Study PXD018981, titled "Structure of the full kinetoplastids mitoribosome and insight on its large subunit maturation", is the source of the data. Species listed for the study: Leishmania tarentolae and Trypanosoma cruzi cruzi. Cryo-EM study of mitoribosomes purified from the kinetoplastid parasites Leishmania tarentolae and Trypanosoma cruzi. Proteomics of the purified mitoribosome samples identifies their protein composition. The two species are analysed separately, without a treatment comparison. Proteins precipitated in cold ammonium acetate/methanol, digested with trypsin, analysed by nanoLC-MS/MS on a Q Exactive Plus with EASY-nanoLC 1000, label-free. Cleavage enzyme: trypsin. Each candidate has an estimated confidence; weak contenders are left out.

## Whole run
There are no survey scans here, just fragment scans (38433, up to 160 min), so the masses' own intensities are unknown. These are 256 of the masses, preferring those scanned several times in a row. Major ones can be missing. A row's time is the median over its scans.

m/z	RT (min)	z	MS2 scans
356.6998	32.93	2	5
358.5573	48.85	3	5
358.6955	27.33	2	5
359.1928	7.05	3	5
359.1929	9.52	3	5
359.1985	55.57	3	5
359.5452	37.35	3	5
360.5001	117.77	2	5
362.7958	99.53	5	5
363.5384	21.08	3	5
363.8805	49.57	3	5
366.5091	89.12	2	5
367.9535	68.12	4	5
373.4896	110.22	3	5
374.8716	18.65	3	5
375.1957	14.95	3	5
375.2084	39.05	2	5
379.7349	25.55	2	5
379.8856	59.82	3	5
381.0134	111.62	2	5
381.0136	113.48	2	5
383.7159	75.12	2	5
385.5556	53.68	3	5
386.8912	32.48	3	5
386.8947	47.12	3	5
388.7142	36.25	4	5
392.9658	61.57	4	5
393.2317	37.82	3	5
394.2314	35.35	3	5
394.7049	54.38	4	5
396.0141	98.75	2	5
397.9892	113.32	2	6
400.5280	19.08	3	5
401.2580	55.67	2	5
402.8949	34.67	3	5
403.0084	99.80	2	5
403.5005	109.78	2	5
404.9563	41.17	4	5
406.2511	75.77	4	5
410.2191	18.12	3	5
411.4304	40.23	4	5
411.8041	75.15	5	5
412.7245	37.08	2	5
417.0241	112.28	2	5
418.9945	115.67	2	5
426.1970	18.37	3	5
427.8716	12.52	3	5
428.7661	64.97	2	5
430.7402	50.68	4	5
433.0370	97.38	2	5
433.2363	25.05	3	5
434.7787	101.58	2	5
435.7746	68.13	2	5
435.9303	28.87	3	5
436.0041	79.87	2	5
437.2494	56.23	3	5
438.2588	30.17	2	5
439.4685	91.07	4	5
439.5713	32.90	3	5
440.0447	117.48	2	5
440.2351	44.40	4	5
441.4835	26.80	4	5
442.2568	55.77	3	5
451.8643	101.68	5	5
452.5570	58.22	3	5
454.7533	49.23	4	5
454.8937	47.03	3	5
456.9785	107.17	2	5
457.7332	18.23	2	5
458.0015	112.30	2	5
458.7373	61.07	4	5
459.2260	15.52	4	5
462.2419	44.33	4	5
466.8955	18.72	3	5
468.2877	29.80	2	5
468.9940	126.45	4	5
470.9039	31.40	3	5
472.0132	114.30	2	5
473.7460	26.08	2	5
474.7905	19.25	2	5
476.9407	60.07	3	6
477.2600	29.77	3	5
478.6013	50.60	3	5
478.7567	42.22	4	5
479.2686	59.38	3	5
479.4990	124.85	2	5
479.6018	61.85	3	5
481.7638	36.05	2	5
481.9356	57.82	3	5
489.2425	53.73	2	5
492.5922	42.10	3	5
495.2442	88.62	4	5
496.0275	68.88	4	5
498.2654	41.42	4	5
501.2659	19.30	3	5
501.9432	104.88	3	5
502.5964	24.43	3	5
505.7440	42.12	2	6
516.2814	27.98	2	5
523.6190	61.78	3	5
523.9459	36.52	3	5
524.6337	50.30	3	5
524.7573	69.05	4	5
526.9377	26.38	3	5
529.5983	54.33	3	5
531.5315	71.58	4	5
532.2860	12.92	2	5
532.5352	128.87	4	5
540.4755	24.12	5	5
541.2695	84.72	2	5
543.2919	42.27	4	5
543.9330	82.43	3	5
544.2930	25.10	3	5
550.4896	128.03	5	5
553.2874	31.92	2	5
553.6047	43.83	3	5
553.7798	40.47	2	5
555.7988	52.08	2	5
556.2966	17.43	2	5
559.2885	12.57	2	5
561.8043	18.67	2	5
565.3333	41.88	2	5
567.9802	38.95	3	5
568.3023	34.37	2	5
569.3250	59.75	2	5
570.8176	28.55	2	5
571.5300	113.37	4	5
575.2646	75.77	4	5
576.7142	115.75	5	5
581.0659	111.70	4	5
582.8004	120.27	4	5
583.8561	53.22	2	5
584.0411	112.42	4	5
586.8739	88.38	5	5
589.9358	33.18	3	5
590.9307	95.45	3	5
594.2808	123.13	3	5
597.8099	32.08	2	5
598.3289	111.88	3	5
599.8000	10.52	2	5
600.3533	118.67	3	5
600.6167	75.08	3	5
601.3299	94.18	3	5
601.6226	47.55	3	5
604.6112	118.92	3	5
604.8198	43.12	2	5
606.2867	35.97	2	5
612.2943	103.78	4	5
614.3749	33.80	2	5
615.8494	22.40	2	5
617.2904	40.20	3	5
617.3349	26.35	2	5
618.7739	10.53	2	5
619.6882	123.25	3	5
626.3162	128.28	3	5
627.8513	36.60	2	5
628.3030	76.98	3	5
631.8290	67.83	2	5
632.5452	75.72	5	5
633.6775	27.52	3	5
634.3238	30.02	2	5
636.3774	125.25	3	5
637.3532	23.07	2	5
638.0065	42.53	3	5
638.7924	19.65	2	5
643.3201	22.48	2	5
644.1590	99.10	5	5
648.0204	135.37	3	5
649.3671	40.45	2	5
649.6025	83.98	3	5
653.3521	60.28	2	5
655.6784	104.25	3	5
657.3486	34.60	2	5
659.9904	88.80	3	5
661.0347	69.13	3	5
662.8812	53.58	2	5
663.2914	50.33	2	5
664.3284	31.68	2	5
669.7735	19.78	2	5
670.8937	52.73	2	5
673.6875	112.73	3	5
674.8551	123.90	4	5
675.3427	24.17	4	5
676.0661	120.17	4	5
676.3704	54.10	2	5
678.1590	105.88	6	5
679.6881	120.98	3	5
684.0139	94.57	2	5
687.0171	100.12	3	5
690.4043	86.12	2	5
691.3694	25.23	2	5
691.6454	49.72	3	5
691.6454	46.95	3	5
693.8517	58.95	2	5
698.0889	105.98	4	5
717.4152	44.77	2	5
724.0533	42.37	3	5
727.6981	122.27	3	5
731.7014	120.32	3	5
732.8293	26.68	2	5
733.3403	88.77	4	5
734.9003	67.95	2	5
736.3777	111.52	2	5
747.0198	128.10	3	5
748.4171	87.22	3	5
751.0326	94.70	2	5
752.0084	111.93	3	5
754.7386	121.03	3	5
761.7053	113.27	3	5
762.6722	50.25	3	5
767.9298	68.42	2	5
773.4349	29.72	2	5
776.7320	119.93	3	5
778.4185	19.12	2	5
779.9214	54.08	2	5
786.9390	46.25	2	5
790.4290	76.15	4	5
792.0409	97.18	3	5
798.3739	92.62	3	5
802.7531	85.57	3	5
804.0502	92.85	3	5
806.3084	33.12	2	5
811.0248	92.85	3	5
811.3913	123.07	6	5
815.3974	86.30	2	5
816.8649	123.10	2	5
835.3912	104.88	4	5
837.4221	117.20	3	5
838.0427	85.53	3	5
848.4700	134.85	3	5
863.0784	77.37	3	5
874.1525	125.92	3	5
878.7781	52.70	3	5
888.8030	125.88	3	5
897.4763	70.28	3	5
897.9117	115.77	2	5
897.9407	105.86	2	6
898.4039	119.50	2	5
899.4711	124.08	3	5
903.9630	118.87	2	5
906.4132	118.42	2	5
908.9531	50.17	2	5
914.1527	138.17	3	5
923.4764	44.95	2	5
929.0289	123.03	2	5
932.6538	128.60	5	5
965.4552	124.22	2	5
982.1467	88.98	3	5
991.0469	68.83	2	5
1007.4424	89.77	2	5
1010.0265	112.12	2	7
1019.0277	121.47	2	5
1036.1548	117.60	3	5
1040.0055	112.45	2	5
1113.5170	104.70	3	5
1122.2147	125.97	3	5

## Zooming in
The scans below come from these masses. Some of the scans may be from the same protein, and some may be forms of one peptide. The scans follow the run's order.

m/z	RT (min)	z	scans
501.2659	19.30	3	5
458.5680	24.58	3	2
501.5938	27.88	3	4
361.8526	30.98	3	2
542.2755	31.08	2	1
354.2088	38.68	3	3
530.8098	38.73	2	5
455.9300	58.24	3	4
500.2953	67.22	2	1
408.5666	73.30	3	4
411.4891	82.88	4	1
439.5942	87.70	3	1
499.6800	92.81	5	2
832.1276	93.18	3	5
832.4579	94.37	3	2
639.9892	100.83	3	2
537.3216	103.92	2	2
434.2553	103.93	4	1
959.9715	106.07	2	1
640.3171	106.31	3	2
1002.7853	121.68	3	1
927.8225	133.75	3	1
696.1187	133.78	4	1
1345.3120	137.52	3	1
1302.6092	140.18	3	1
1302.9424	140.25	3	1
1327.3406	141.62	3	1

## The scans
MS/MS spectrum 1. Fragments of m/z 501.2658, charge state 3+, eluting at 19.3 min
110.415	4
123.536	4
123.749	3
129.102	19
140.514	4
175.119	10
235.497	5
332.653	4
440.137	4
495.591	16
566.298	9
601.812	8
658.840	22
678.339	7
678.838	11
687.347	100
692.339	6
Call: KGNATQSRNELQR (0.90)
Protein: Uncharacterized protein (ECC02_003325, A0A7J6YAK2, Trypanosoma cruzi)
What each peak is: {"175.12": "y1", "566.30": "y9^2+", "601.81": "y10^2+", "658.84": "y11^2+", "687.35": "b7", "678.34": "y12-18^2+", "678.84": "y12-17^2+", "495.59": "parent-17^3+"}

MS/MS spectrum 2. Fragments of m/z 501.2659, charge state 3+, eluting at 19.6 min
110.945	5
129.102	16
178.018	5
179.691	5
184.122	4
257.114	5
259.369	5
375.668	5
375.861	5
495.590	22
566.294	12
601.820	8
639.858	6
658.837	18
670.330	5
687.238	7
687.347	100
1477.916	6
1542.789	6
Same precursor as scan 1 and at about the same time. The peaks in common include scan 1's b7, y9^2+, y10^2+ and y11^2+.
Call: KGNATQSRNELQR (0.90)
Protein: Uncharacterized protein (ECC02_003325, A0A7J6YAK2, Trypanosoma cruzi)
What each peak is: {"566.29": "y9^2+", "601.82": "y10^2+", "658.84": "y11^2+", "687.35": "b7", "495.59": "parent-17^3+"}

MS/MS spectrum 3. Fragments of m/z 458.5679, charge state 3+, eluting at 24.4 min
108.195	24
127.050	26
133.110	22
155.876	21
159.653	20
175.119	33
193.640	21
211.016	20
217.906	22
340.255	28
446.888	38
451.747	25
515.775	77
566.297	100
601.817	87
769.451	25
Compared with scan 1, the neutral mass is about 128.09 Da lighter. The peaks in common include scan 1's y1, y9^2+ and y10^2+.
Call: GNATQSRNELQR (0.90)
Protein: Uncharacterized protein (ECC02_003325, A0A7J6YAK2, Trypanosoma cruzi)
What each peak is: {"175.12": "y1", "451.75": "y7^2+", "515.78": "y8^2+", "566.30": "y9^2+", "601.82": "y10^2+"}

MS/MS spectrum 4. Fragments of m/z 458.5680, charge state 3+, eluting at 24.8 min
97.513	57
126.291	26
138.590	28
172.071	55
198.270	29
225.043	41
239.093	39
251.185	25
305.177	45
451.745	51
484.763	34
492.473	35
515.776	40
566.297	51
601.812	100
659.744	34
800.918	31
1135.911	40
The same precursor as scan 3 and at about the same time. The peaks in common include scan 3's y7^2+, y8^2+, y9^2+ and y10^2+.
Call: GNATQSRNELQR (0.90)
Protein: Uncharacterized protein (ECC02_003325, A0A7J6YAK2, Trypanosoma cruzi)
What each peak is: {"451.75": "y7^2+", "515.78": "y8^2+", "566.30": "y9^2+", "601.81": "y10^2+", "172.07": "b2"}

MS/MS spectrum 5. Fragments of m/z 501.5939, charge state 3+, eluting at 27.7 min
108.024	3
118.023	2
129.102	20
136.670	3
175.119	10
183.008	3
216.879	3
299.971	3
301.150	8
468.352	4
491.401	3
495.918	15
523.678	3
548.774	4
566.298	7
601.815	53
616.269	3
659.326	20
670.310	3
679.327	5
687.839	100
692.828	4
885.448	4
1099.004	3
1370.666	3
Relative to scan 2, this peptide measures about 0.98 Da heavier. Shared peaks include scan 2's y9^2+ and y10^2+. Moved by the same mass, divided by the ion's charge: scan 2's y11^2+ to 659.33.
Call: KGN[Deamidated]ATQSRNELQR (0.90)
Protein: Uncharacterized protein (ECC02_003325, A0A7J6YAK2, Trypanosoma cruzi)
What each peak is: {"175.12": "y1", "566.30": "y9^2+", "601.82": "y10^2+", "659.33": "y11^2+", "687.84": "y12^2+", "301.15": "b3", "885.45": "y7-17", "679.33": "y12-17^2+", "670.31": "b7-18", "495.92": "parent-17^3+"}

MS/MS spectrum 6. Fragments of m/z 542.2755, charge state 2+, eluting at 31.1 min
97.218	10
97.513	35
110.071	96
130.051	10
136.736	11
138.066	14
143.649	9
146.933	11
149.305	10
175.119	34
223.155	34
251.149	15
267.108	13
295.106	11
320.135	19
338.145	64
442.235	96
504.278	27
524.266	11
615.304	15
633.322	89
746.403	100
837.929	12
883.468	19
Call: AEHIETVER (0.99)
Protein: Uncharacterized protein (ECC02_003325, A0A7J6YAK2, Trypanosoma cruzi)
What each peak is: {"175.12": "y1", "504.28": "y4", "633.32": "y5", "746.40": "y6", "883.47": "y7", "442.24": "y7^2+", "338.15": "b3", "615.30": "y5-18", "320.14": "b3-18", "223.16": "int HI-28", "251.15": "int HI", "267.11": "int EH", "110.07": "imm. H"}

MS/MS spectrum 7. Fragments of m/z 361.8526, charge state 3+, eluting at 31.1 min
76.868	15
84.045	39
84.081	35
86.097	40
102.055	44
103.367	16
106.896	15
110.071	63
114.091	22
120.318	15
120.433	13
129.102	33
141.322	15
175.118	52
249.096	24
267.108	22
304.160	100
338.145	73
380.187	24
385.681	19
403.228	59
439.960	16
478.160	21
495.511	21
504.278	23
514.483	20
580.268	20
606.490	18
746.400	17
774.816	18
The same neutral mass as scan 6, in a different charge state and at about the same time. Recurring here: scan 6's b3, y1, y4 and y6.
Call: AEHIETVER (0.99)
Protein: Uncharacterized protein (ECC02_003325, A0A7J6YAK2, Trypanosoma cruzi)
What each peak is: {"175.12": "y1", "304.16": "y2", "403.23": "y3", "504.28": "y4", "746.40": "y6", "338.15": "b3", "580.27": "b5", "249.10": "int EH-18", "267.11": "int EH", "84.05": "imm. E-18", "86.10": "imm. L/I", "102.06": "imm. E", "110.07": "imm. H"}

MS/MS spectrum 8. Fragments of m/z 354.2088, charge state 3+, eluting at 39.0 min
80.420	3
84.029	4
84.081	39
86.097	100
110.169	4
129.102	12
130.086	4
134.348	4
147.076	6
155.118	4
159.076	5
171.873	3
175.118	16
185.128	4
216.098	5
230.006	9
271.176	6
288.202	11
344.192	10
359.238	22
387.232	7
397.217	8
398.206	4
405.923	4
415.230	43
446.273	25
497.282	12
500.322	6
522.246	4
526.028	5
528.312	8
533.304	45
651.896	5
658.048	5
Call: KGSAALSSAIR (0.99)
Protein: Uncharacterized protein (ECC02_003325, A0A7J6YAK2, Trypanosoma cruzi)
What each peak is: {"175.12": "y1", "288.20": "y2", "359.24": "y3", "446.27": "y4", "533.30": "y5", "344.19": "b4", "415.23": "b5", "528.31": "b6", "271.18": "y2-17", "397.22": "b5-18", "398.21": "b5-17", "387.23": "a5", "159.08": "int SA", "185.13": "int AL", "216.10": "int GSA", "84.08": "imm. K-17", "86.10": "imm. L/I"}

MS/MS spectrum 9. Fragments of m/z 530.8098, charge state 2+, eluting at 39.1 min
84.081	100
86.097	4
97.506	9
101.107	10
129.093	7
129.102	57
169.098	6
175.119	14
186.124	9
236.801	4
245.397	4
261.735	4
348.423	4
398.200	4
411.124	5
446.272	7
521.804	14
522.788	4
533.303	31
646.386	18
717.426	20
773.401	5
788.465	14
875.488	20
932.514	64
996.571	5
The same neutral mass as scan 8, in a different charge state and at about the same time. The peaks in common include that scan's y1, y4 and y5.
Call: KGSAALSSAIR (0.99)
Protein: Uncharacterized protein (ECC02_003325, A0A7J6YAK2, Trypanosoma cruzi)
What each peak is: {"175.12": "y1", "446.27": "y4", "533.30": "y5", "646.39": "y6", "717.43": "y7", "788.47": "y8", "875.49": "y9", "932.51": "y10", "186.12": "b2", "169.10": "b2-17", "398.20": "b5-17", "101.11": "a1", "521.80": "parent-18^2+", "84.08": "imm. K-17", "86.10": "imm. L/I"}

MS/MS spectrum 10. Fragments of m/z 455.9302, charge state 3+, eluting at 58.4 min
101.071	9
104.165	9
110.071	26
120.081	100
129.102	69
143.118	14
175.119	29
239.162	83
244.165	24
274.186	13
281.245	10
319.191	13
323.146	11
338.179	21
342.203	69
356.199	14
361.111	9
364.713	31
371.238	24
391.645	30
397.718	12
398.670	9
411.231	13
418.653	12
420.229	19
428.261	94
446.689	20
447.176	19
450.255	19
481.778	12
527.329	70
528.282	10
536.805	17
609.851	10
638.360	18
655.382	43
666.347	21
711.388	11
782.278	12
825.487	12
Call: FKQHGIQVGPVR (0.99)
Protein: Uncharacterized protein (ECC02_003325, A0A7J6YAK2, Trypanosoma cruzi)
What each peak is: {"175.12": "y1", "274.19": "y2", "371.24": "y3", "428.26": "y4", "527.33": "y5", "655.38": "y6", "825.49": "y8", "481.78": "y9^2+", "609.85": "y11^2+", "711.39": "b6", "356.20": "b6^2+", "420.23": "b7^2+", "411.23": "y4-17", "638.36": "y6-17", "450.26": "parent-17^3+", "323.15": "int QHG", "101.07": "imm. Q", "110.07": "imm. H", "120.08": "imm. F"}

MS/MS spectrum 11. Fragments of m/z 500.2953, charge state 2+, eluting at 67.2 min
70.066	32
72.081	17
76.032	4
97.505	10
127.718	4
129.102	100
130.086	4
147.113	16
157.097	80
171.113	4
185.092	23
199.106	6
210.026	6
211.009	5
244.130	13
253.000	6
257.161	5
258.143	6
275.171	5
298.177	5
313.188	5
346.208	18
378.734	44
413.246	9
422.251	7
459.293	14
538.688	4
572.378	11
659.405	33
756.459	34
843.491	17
Call: GVSPSLLAQK (0.99)
Protein: Uncharacterized protein (ECC02_003325, A0A7J6YAK2, Trypanosoma cruzi)
What each peak is: {"147.11": "y1", "275.17": "y2", "346.21": "y3", "459.29": "y4", "572.38": "y5", "659.41": "y6", "756.46": "y7", "378.73": "y7^2+", "843.49": "y8", "422.25": "y8^2+", "157.10": "b2", "244.13": "b3", "130.09": "y1-17", "257.16": "y2-18", "258.14": "y2-17", "413.25": "y8-18^2+", "129.10": "a2", "185.09": "int SP", "298.18": "int PSL", "313.19": "int LAQ", "70.07": "imm. P", "72.08": "imm. V"}

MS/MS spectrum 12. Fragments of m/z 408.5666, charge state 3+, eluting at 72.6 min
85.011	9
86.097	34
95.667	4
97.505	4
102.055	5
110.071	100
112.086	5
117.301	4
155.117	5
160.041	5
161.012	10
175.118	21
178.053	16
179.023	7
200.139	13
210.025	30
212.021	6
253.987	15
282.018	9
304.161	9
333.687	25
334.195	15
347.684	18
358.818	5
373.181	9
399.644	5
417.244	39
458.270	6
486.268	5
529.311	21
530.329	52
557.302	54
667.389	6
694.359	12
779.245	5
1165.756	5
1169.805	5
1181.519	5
Call: SRELAHLLER (0.99)
Protein: Uncharacterized protein (ECC02_003325, A0A7J6YAK2, Trypanosoma cruzi)
What each peak is: {"175.12": "y1", "304.16": "y2", "417.24": "y3", "530.33": "y4", "667.39": "y5", "334.20": "y5^2+", "373.18": "b3", "486.27": "b4", "557.30": "b5", "694.36": "b6", "347.68": "b6^2+", "458.27": "a4", "529.31": "a5", "86.10": "imm. L/I", "102.06": "imm. E", "110.07": "imm. H", "112.09": "imm. R-17"}

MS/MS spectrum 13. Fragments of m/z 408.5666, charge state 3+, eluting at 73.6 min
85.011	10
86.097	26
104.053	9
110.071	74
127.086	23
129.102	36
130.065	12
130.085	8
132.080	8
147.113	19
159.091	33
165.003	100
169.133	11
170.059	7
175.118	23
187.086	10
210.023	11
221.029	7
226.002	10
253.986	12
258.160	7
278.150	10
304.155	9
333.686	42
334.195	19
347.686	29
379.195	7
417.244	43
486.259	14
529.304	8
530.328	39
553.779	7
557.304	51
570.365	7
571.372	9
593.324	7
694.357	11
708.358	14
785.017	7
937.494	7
Same precursor as scan 12. Recurring here: scan 12's b4, b5, b6, b6^2+, y1, y3, y4 and y5^2+.
Call: SRELAHLLER (0.99)
Protein: Uncharacterized protein (ECC02_003325, A0A7J6YAK2, Trypanosoma cruzi)
What each peak is: {"175.12": "y1", "417.24": "y3", "530.33": "y4", "334.20": "y5^2+", "486.26": "b4", "557.30": "b5", "694.36": "b6", "347.69": "b6^2+", "529.30": "a5", "86.10": "imm. L/I", "110.07": "imm. H"}

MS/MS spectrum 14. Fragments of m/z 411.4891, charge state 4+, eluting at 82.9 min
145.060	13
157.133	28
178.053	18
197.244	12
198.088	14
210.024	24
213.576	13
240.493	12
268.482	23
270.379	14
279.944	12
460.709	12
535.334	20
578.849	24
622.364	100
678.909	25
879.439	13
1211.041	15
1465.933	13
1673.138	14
Call: GSAALSSAIRQLGQKR (0.90)
Protein: Uncharacterized protein (ECC02_003325, A0A7J6YAK2, Trypanosoma cruzi)
What each peak is: {"535.33": "y9^2+", "578.85": "y10^2+", "622.36": "y11^2+", "678.91": "y12^2+", "145.06": "b2", "198.09": "b3-18"}

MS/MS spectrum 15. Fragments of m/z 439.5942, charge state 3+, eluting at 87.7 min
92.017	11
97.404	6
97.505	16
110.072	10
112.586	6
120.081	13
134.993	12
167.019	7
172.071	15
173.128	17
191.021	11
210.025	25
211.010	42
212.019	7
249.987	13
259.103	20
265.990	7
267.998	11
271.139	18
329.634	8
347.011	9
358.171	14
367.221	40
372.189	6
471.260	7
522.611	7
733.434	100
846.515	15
Call: LSGNVIPFVKSR (0.90)
Protein: Uncharacterized protein (ECC02_003325, A0A7J6YAK2, Trypanosoma cruzi)
What each peak is: {"733.43": "y6", "367.22": "y6^2+", "846.52": "y7", "372.19": "b4", "471.26": "b5", "173.13": "a2", "172.07": "int GN", "259.10": "int SGN", "271.14": "int GNV", "358.17": "int SGNV", "120.08": "imm. F"}

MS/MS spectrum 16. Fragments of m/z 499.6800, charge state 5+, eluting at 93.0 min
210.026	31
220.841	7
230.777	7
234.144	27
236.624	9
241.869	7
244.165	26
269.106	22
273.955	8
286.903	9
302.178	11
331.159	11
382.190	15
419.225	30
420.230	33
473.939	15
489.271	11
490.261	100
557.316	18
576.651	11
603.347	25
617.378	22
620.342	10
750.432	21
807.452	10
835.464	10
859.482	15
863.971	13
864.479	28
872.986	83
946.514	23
Call: FKQHGIQVGPVRAPATGFIAANSK (0.90)
Protein: Uncharacterized protein (ECC02_003325, A0A7J6YAK2, Trypanosoma cruzi)
What each peak is: {"234.14": "y2", "419.23": "y4", "490.26": "y5", "603.35": "y6", "302.18": "y6^2+", "807.45": "y8", "750.43": "y15^2+", "420.23": "b7^2+", "872.99": "b17^2+", "946.51": "b18^2+", "331.16": "y3-17", "489.27": "b9-18^2+", "835.46": "b16-18^2+", "863.97": "b17-18^2+", "864.48": "b17-17^2+"}

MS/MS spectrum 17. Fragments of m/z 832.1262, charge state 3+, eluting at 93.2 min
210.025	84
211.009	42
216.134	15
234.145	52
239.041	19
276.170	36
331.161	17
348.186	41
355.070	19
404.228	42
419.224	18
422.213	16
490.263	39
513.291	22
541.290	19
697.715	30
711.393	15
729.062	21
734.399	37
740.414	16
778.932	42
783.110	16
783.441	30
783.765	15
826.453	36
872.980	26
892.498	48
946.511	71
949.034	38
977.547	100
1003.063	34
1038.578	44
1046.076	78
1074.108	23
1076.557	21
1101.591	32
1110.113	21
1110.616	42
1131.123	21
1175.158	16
The same neutral mass as scan 16, at another charge and at about the same time. Recurring here: that scan's b17^2+, b18^2+, y2, y4 and y5.
Call: FKQHGIQVGPVRAPATGFIAANSK (0.99)
Protein: Uncharacterized protein (ECC02_003325, A0A7J6YAK2, Trypanosoma cruzi)
What each peak is: {"234.15": "y2", "348.19": "y3", "419.22": "y4", "490.26": "y5", "1076.56": "y11", "778.93": "y16^2+", "892.50": "y18^2+", "949.03": "y19^2+", "977.55": "y20^2+", "1046.08": "y21^2+", "697.72": "y21^3+", "1110.11": "y22^2+", "276.17": "b2", "404.23": "b3", "541.29": "b4", "711.39": "b6", "872.98": "b17^2+", "946.51": "b18^2+", "1003.06": "b19^2+", "1038.58": "b20^2+", "1074.11": "b21^2+", "1131.12": "b22^2+", "216.13": "y2-18", "331.16": "y3-17", "1101.59": "y22-17^2+", "513.29": "a4", "826.45": "parent-17^3+", "1110.62": "y22^2+ isotope"}

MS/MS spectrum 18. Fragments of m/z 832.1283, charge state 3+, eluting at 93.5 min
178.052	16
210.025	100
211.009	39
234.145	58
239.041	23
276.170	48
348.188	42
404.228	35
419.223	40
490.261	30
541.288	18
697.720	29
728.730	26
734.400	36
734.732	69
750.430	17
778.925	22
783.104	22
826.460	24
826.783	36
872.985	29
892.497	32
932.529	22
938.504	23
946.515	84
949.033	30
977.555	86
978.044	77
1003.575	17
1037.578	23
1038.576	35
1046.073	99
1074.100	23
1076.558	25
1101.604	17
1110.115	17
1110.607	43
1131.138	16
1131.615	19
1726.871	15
The same neutral mass as scan 16, in a different charge state. Recurring here: that scan's b17^2+, b18^2+, y2, y4, y5 and y15^2+.
Call: FKQHGIQVGPVRAPATGFIAANSK (0.99)
Protein: Uncharacterized protein (ECC02_003325, A0A7J6YAK2, Trypanosoma cruzi)
What each peak is: {"234.15": "y2", "348.19": "y3", "419.22": "y4", "490.26": "y5", "1076.56": "y11", "750.43": "y15^2+", "778.93": "y16^2+", "892.50": "y18^2+", "949.03": "y19^2+", "977.56": "y20^2+", "1046.07": "y21^2+", "697.72": "y21^3+", "1110.12": "y22^2+", "783.10": "y23^3+", "276.17": "b2", "404.23": "b3", "541.29": "b4", "872.99": "b17^2+", "946.52": "b18^2+", "1038.58": "b20^2+", "1074.10": "b21^2+", "1101.60": "y22-17^2+", "826.46": "parent-17^3+", "1110.61": "y22^2+ isotope"}

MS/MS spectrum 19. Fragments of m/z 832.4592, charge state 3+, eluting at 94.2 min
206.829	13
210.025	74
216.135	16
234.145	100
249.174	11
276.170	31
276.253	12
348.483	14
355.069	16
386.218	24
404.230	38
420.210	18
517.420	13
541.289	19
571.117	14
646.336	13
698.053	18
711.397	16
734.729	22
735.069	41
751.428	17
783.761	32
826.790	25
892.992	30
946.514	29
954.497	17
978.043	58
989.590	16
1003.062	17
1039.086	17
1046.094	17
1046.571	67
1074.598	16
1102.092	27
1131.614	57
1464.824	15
Against scan 16, the neutral mass is about 0.99 Da heavier. The peaks in common include that scan's b18^2+ and y2. Shifted by that mass: scan 16's y4 to 420.21.
Call: FKQHGIQVGPVRAPATGFIAAN[Deamidated]SK (0.85)
Protein: Uncharacterized protein (ECC02_003325, A0A7J6YAK2, Trypanosoma cruzi)
What each peak is: {"234.15": "y2", "420.21": "y4", "892.99": "y18^2+", "978.04": "y20^2+", "1046.57": "y21^2+", "698.05": "y21^3+", "276.17": "b2", "404.23": "b3", "541.29": "b4", "711.40": "b6", "946.51": "b18^2+", "1003.06": "b19^2+", "1131.61": "b22^2+", "216.14": "y2-18", "1102.09": "y22-17^2+", "386.22": "b3-18", "1074.60": "b10-18", "826.79": "parent-17^3+"}

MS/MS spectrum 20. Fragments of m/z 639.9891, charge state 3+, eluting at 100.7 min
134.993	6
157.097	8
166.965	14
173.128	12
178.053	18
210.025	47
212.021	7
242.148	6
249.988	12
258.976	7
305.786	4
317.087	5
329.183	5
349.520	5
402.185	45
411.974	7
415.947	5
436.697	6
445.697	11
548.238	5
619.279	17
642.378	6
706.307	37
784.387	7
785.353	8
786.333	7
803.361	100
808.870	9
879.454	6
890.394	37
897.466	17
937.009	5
Call: LSLQTVDGTLSPSGNSGER (0.90)
Protein: Uncharacterized protein (ECC02_003325, A0A7J6YAK2, Trypanosoma cruzi)
What each peak is: {"619.28": "y6", "706.31": "y7", "803.36": "y8", "402.19": "y8^2+", "890.39": "y9", "445.70": "y9^2+", "642.38": "b6", "785.35": "y8-18", "786.33": "y8-17", "436.70": "y9-18^2+", "897.47": "b9-18", "173.13": "a2", "242.15": "int LQ", "329.18": "int SLQ"}

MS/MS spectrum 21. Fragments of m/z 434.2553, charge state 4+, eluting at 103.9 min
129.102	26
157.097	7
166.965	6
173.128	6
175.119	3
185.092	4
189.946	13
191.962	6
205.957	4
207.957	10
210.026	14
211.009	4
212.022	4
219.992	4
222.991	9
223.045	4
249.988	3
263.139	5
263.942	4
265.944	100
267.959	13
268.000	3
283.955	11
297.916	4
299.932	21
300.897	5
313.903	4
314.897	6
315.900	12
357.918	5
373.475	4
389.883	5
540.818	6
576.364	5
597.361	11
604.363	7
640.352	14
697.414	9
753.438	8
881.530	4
Call: GVSPSLLAQKISQLHR (0.99)
Protein: Uncharacterized protein (ECC02_003325, A0A7J6YAK2, Trypanosoma cruzi)
What each peak is: {"175.12": "y1", "640.35": "y5", "753.44": "y6", "881.53": "y7", "540.82": "y9^2+", "597.36": "y10^2+", "697.41": "y12^2+", "373.48": "y13^4+", "157.10": "b2", "129.10": "a2"}

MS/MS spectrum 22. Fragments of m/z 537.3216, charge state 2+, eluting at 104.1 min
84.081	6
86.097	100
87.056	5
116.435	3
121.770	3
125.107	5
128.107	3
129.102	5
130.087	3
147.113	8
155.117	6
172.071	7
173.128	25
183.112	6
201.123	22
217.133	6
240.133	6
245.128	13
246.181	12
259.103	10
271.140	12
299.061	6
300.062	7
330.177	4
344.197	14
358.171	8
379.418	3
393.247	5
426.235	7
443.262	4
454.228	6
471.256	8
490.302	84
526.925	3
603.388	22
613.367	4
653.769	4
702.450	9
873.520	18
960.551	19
Against scan 15, the neutral mass is about 243.13 Da lighter. Shared peaks include scan 15's b5. Moved by the same mass: scan 15's y6 to 490.30 (y4 here), y7 to 603.39 (y5 here).
Call: LSGNVIPFVK (0.99)
Protein: Uncharacterized protein (ECC02_003325, A0A7J6YAK2, Trypanosoma cruzi)
What each peak is: {"147.11": "y1", "246.18": "y2", "393.25": "y3", "490.30": "y4", "603.39": "y5", "702.45": "y6", "873.52": "y8", "960.55": "y9", "201.12": "b2", "471.26": "b5", "129.10": "y1-18", "130.09": "y1-17", "183.11": "b2-18", "240.13": "b3-18", "454.23": "b5-17", "173.13": "a2", "443.26": "a5", "172.07": "int GN", "217.13": "int PF-28", "245.13": "int PF", "259.10": "int SGN", "271.14": "int GNV", "344.20": "int PFV", "358.17": "int SGNV", "84.08": "imm. K-17", "86.10": "imm. L/I", "87.06": "imm. N"}

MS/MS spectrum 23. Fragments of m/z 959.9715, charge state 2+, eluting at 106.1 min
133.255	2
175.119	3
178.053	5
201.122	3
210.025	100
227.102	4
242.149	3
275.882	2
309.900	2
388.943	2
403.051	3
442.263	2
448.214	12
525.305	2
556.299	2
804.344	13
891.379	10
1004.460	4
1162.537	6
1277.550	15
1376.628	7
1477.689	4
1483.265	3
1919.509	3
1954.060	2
Call: LSLQTVDGTLSPSGN[Deamidated]SGER (0.95)
Protein: Uncharacterized protein (ECC02_003325, A0A7J6YAK2, Trypanosoma cruzi)
What each peak is: {"175.12": "y1", "448.21": "y4", "804.34": "y8", "891.38": "y9", "1004.46": "y10", "1162.54": "y12", "1277.55": "y13", "1376.63": "y14", "1477.69": "y15", "201.12": "b2", "442.26": "b4", "525.31": "b5-18"}

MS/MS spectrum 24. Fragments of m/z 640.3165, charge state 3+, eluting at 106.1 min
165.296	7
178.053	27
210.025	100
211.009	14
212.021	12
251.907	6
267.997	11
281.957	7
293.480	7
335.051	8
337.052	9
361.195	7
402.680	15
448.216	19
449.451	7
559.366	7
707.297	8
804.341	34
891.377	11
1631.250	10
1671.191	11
The same neutral mass as scan 23, at another charge and at about the same time. Shared peaks include that scan's y4, y8 and y9.
Call: LSLQTVDGTLSPSGN[Deamidated]SGER (0.60)
Protein: Uncharacterized protein (ECC02_003325, A0A7J6YAK2, Trypanosoma cruzi), if the peptide is right
What each peak is: {"448.22": "y4", "707.30": "y7", "804.34": "y8", "402.68": "y8^2+", "891.38": "y9"}

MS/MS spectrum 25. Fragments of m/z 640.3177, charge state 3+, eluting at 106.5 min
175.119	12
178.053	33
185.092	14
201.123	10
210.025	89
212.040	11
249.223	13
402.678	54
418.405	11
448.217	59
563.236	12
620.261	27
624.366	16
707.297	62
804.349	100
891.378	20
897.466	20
The same neutral mass as scan 23, at another charge and at about the same time. Shared peaks include that scan's b2, y1, y4, y8 and y9.
Call: LSLQTVDGTLSPSGN[Deamidated]SGER (0.90)
Protein: Uncharacterized protein (ECC02_003325, A0A7J6YAK2, Trypanosoma cruzi)
What each peak is: {"175.12": "y1", "448.22": "y4", "563.24": "y5", "620.26": "y6", "707.30": "y7", "804.35": "y8", "402.68": "y8^2+", "891.38": "y9", "201.12": "b2", "624.37": "b6-18", "897.47": "b9-18", "185.09": "int SP"}

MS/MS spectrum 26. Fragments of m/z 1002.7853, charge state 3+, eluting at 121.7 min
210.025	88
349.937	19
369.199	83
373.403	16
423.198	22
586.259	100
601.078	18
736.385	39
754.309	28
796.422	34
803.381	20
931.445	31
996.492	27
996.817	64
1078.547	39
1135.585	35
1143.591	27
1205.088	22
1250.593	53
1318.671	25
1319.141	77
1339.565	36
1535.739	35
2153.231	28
Call: HADVYPGSSYFDVDTTN[Deamidated]GPNAGQYTSLK isolated at M+1 (0.90)
Protein: Uncharacterized protein (ECC02_003325, A0A7J6YAK2, Trypanosoma cruzi)
What each peak is: {"796.42": "y7", "1078.55": "y10", "1135.59": "y11", "1250.59": "y12", "423.20": "b4", "586.26": "b5", "1339.57": "b12"}

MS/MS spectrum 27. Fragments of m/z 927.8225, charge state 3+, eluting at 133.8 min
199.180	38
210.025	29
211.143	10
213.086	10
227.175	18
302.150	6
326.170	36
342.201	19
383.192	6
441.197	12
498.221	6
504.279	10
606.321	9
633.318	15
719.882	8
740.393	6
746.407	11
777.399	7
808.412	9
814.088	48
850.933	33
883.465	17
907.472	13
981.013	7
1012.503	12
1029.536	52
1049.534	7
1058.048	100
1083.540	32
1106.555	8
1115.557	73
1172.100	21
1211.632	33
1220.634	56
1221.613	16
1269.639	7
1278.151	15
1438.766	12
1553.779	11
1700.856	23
Compared with scan 6, this peptide measures about 1697.91 Da heavier. The peaks in common include that scan's y4, y5, y6 and y7.
Call: LLDPLDGPFIFDNIKAEHIETVER (0.99)
Protein: Uncharacterized protein (ECC02_003325, A0A7J6YAK2, Trypanosoma cruzi)
What each peak is: {"504.28": "y4", "633.32": "y5", "746.41": "y6", "883.47": "y7", "1012.50": "y8", "1083.54": "y9", "1211.63": "y10", "606.32": "y10^2+", "1438.77": "y12", "719.88": "y12^2+", "1553.78": "y13", "777.40": "y13^2+", "1700.86": "y14", "850.93": "y14^2+", "907.47": "y15^2+", "981.01": "y16^2+", "1029.54": "y17^2+", "1058.05": "y18^2+", "1115.56": "y19^2+", "1172.10": "y20^2+", "1220.63": "y21^2+", "814.09": "y21^3+", "1278.15": "y22^2+", "227.18": "b2", "342.20": "b3", "1049.53": "y18-17^2+", "1106.56": "y19-18^2+", "1269.64": "y22-17^2+", "199.18": "a2", "211.14": "int PL", "213.09": "int DP", "302.15": "int GPF", "326.17": "int LDP", "383.19": "int PLDG", "441.20": "int DPLD"}

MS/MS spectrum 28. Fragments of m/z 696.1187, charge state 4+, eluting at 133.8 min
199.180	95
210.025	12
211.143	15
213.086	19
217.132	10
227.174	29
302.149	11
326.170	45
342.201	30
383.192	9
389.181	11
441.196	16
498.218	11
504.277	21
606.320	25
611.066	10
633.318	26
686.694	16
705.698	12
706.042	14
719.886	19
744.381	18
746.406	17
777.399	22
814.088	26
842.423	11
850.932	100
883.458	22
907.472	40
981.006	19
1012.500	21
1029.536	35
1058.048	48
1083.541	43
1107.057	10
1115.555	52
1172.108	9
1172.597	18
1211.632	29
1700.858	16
Same neutral mass as scan 27, in a different charge state and at about the same time. The peaks in common include scan 27's y14^2+, y15^2+, y16^2+, y17^2+, y18^2+, y19^2+, y20^2+ and y21^3+.
Call: LLDPLDGPFIFDNIKAEHIETVER (0.99)
Protein: Uncharacterized protein (ECC02_003325, A0A7J6YAK2, Trypanosoma cruzi)
What each peak is: {"504.28": "y4", "633.32": "y5", "746.41": "y6", "883.46": "y7", "1012.50": "y8", "1083.54": "y9", "1211.63": "y10", "606.32": "y10^2+", "719.89": "y12^2+", "777.40": "y13^2+", "1700.86": "y14", "850.93": "y14^2+", "907.47": "y15^2+", "981.01": "y16^2+", "1029.54": "y17^2+", "686.69": "y17^3+", "1058.05": "y18^2+", "705.70": "y18^3+", "1115.56": "y19^2+", "1172.11": "y20^2+", "814.09": "y21^3+", "227.17": "b2", "342.20": "b3", "842.42": "y14-17^2+", "1107.06": "y19-17^2+", "199.18": "a2", "211.14": "int PL", "213.09": "int DP", "302.15": "int GPF", "326.17": "int LDP", "383.19": "int PLDG", "441.20": "int DPLD"}

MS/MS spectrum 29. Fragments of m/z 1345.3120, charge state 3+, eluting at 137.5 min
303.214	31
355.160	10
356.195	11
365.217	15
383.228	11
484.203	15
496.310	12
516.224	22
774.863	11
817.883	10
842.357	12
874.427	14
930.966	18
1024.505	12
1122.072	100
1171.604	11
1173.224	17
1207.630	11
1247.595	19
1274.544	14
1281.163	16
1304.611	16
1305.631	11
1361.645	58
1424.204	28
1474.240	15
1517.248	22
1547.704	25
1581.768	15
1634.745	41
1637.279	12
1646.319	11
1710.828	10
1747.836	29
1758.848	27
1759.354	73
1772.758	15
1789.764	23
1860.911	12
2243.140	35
Call: GLANC[Carbamidomethyl]PEQESVGDDFAVPVSVILSWGGPGSGSSTNAADRK isolated at M+2 (0.90)
Protein: Uncharacterized protein (ECC02_003325, A0A7J6YAK2, Trypanosoma cruzi)
What each peak is: {"303.21": "y2", "1247.60": "y13", "1304.61": "y14", "1361.65": "y15", "1547.70": "y16", "1634.75": "y17", "817.88": "y17^2+", "1747.84": "y18", "874.43": "y18^2+", "1860.91": "y19", "930.97": "y19^2+", "2243.14": "y23", "1122.07": "y23^2+", "1171.60": "y24^2+", "1424.20": "y29^2+", "1517.25": "y31^2+", "1581.77": "y32^2+", "1758.85": "y35^2+", "356.20": "b4", "516.22": "b5", "1789.76": "b17", "1637.28": "y33-17^2+", "1772.76": "b17-17", "355.16": "int PEQ", "383.23": "int VPVS", "484.20": "int PEQE", "496.31": "int PVSVI", "1759.35": "y35^2+ isotope"}

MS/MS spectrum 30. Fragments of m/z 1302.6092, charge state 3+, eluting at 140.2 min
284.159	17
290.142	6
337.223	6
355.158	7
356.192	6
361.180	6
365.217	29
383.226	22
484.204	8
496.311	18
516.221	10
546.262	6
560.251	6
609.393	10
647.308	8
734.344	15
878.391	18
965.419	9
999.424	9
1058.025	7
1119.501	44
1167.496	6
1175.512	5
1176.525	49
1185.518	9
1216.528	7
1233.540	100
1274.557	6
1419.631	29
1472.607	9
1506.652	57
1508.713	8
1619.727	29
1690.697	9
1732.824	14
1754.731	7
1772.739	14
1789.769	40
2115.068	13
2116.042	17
Call: GLANC[Carbamidomethyl]PEQESVGDDFAVPVSVILSWGGPGSGSSTNAADR isolated at M+2 (0.99)
Protein: Uncharacterized protein (ECC02_003325, A0A7J6YAK2, Trypanosoma cruzi)
What each peak is: {"290.14": "y2", "361.18": "y3", "546.26": "y5", "647.31": "y6", "734.34": "y7", "878.39": "y9", "965.42": "y10", "1119.50": "y12", "560.25": "y12^2+", "1176.53": "y13", "1233.54": "y14", "1419.63": "y15", "1506.65": "y16", "1619.73": "y17", "1732.82": "y18", "2115.07": "y22", "1058.03": "y22^2+", "356.19": "b4", "516.22": "b5", "999.42": "b9", "1185.52": "b11", "1472.61": "b14", "1690.70": "b16", "1789.77": "b17", "1216.53": "y14-17", "1508.71": "y31-18^2+", "1167.50": "b11-18", "1772.74": "b17-17", "284.16": "int PVS", "355.16": "int PEQ", "383.23": "int VPVS", "484.20": "int PEQE", "496.31": "int PVSVI", "609.39": "int PVSVIL"}

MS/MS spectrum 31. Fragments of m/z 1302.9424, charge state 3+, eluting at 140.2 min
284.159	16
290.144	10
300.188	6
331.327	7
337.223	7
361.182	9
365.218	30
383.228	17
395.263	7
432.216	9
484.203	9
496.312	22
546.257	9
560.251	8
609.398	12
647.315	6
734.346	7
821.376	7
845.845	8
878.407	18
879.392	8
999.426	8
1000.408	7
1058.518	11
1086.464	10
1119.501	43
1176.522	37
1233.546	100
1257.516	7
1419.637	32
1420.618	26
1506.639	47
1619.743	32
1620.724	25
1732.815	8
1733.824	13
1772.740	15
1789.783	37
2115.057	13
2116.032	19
Call: GLANC[Carbamidomethyl]PEQESVGDDFAVPVSVILSWGGPGSGSSTNAADR isolated at M+3 (0.90)
Protein: Uncharacterized protein (ECC02_003325, A0A7J6YAK2, Trypanosoma cruzi)
What each peak is: {"290.14": "y2", "361.18": "y3", "432.22": "y4", "546.26": "y5", "647.32": "y6", "734.35": "y7", "821.38": "y8", "878.41": "y9", "1119.50": "y12", "560.25": "y12^2+", "1176.52": "y13", "1233.55": "y14", "1419.64": "y15", "1506.64": "y16", "1619.74": "y17", "1732.82": "y18", "2115.06": "y22", "999.43": "b9", "1086.46": "b10", "1789.78": "b17", "1772.74": "b17-17", "284.16": "int PVS", "383.23": "int VPVS", "484.20": "int PEQE", "496.31": "int PVSVI", "609.40": "int PVSVIL", "1733.82": "y18 isotope"}

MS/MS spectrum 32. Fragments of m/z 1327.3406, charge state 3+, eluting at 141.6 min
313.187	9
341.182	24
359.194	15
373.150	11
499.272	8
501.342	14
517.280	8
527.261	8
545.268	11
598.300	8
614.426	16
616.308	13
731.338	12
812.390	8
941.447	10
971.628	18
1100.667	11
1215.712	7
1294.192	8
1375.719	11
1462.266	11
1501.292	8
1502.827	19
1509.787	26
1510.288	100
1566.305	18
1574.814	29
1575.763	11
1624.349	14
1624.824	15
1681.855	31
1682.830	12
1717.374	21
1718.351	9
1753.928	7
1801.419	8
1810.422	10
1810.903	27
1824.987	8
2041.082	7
Call: SGTIWADVEPTAYALQYASQ[Deamidated]ANHSSLDEPFILQLLK isolated at M+2 (0.50); else SGTIWADVEPTAYALQ[Deamidated]YASQANHSSLDEPFILQLLK isolated at M+2 (0.25); else SGTIWADVEPTAYALQYASQAN[Deamidated]HSSLDEPFILQLLK isolated at M+2 (0.10)
Protein: Uncharacterized protein (ECC02_003325, A0A7J6YAK2, Trypanosoma cruzi)
What each peak is for the first candidate: {"501.34": "y4", "614.43": "y5", "971.63": "y8", "1100.67": "y9", "1215.71": "y10", "1502.83": "y13", "1753.93": "y15", "1824.99": "y16", "2041.08": "y18", "1294.19": "y23^2+", "1375.72": "y24^2+", "1510.29": "y27^2+", "1574.81": "y28^2+", "1624.35": "y29^2+", "1681.86": "y30^2+", "1717.37": "y31^2+", "1810.42": "y32^2+", "359.19": "b4", "545.27": "b5", "616.31": "b6", "731.34": "b7", "1575.76": "b15", "1501.29": "y27-18^2+", "1566.31": "y28-17^2+", "1801.42": "y32-18^2+", "341.18": "b4-18", "527.26": "b5-18", "598.30": "b6-18", "812.39": "b8-18", "941.45": "b9-18", "517.28": "a5", "313.19": "int ALQ", "373.15": "int WAD"}

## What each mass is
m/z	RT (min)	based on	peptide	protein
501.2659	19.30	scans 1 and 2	KGNATQSRNELQR	Uncharacterized protein (A0A7J6YAK2)
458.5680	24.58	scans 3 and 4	GNATQSRNELQR	Uncharacterized protein (A0A7J6YAK2)
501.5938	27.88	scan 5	KGN[Deamidated]ATQSRNELQR	Uncharacterized protein (A0A7J6YAK2)
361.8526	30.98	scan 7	AEHIETVER	Uncharacterized protein (A0A7J6YAK2)
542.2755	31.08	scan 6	AEHIETVER	Uncharacterized protein (A0A7J6YAK2)
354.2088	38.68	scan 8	KGSAALSSAIR	Uncharacterized protein (A0A7J6YAK2)
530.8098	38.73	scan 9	KGSAALSSAIR	Uncharacterized protein (A0A7J6YAK2)
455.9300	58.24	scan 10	FKQHGIQVGPVR	Uncharacterized protein (A0A7J6YAK2)
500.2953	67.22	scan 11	GVSPSLLAQK	Uncharacterized protein (A0A7J6YAK2)
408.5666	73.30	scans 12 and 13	SRELAHLLER	Uncharacterized protein (A0A7J6YAK2)
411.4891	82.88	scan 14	GSAALSSAIRQLGQKR	Uncharacterized protein (A0A7J6YAK2)
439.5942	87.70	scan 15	LSGNVIPFVKSR	Uncharacterized protein (A0A7J6YAK2)
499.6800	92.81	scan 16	FKQHGIQVGPVRAPATGFIAANSK	Uncharacterized protein (A0A7J6YAK2)
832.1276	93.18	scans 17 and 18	FKQHGIQVGPVRAPATGFIAANSK	Uncharacterized protein (A0A7J6YAK2)
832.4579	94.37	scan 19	FKQHGIQVGPVRAPATGFIAAN[Deamidated]SK	Uncharacterized protein (A0A7J6YAK2)
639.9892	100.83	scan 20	LSLQTVDGTLSPSGNSGER	Uncharacterized protein (A0A7J6YAK2)
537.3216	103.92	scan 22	LSGNVIPFVK	Uncharacterized protein (A0A7J6YAK2)
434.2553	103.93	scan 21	GVSPSLLAQKISQLHR	Uncharacterized protein (A0A7J6YAK2)
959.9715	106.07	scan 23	LSLQTVDGTLSPSGN[Deamidated]SGER	Uncharacterized protein (A0A7J6YAK2)
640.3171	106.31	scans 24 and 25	LSLQTVDGTLSPSGN[Deamidated]SGER	Uncharacterized protein (A0A7J6YAK2)
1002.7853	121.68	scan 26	HADVYPGSSYFDVDTTN[Deamidated]GPNAGQYTSLK isolated at M+1	Uncharacterized protein (A0A7J6YAK2)
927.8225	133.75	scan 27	LLDPLDGPFIFDNIKAEHIETVER	Uncharacterized protein (A0A7J6YAK2)
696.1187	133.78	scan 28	LLDPLDGPFIFDNIKAEHIETVER	Uncharacterized protein (A0A7J6YAK2)
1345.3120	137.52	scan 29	GLANC[Carbamidomethyl]PEQESVGDDFAVPVSVILSWGGPGSGSSTNAADRK isolated at M+2	Uncharacterized protein (A0A7J6YAK2)
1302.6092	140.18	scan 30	GLANC[Carbamidomethyl]PEQESVGDDFAVPVSVILSWGGPGSGSSTNAADR isolated at M+2	Uncharacterized protein (A0A7J6YAK2)
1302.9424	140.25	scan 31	GLANC[Carbamidomethyl]PEQESVGDDFAVPVSVILSWGGPGSGSSTNAADR isolated at M+3	Uncharacterized protein (A0A7J6YAK2)
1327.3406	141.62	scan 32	SGTIWADVEPTAYALQYASQ[Deamidated]ANHSSLDEPFILQLLK isolated at M+2 (uncertain)	Uncharacterized protein (A0A7J6YAK2)

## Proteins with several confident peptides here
- Scans 1, 2, 3, 4, 5, 6, 7, 8, 9, 10, 11, 12, 13, 14, 15, 16, 17, 18, 19, 20, 21, 22, 23, 25, 26, 27, 28, 29, 30, 31 and 32: 18 peptides of Uncharacterized protein (ECC02_003325, A0A7J6YAK2, Trypanosoma cruzi). These scans cover residues 1187-1241, 1280-1295, 1300-1319, 1333-1401 and 1497-1572 of its 1827 residues. Scan 24 may belong here too.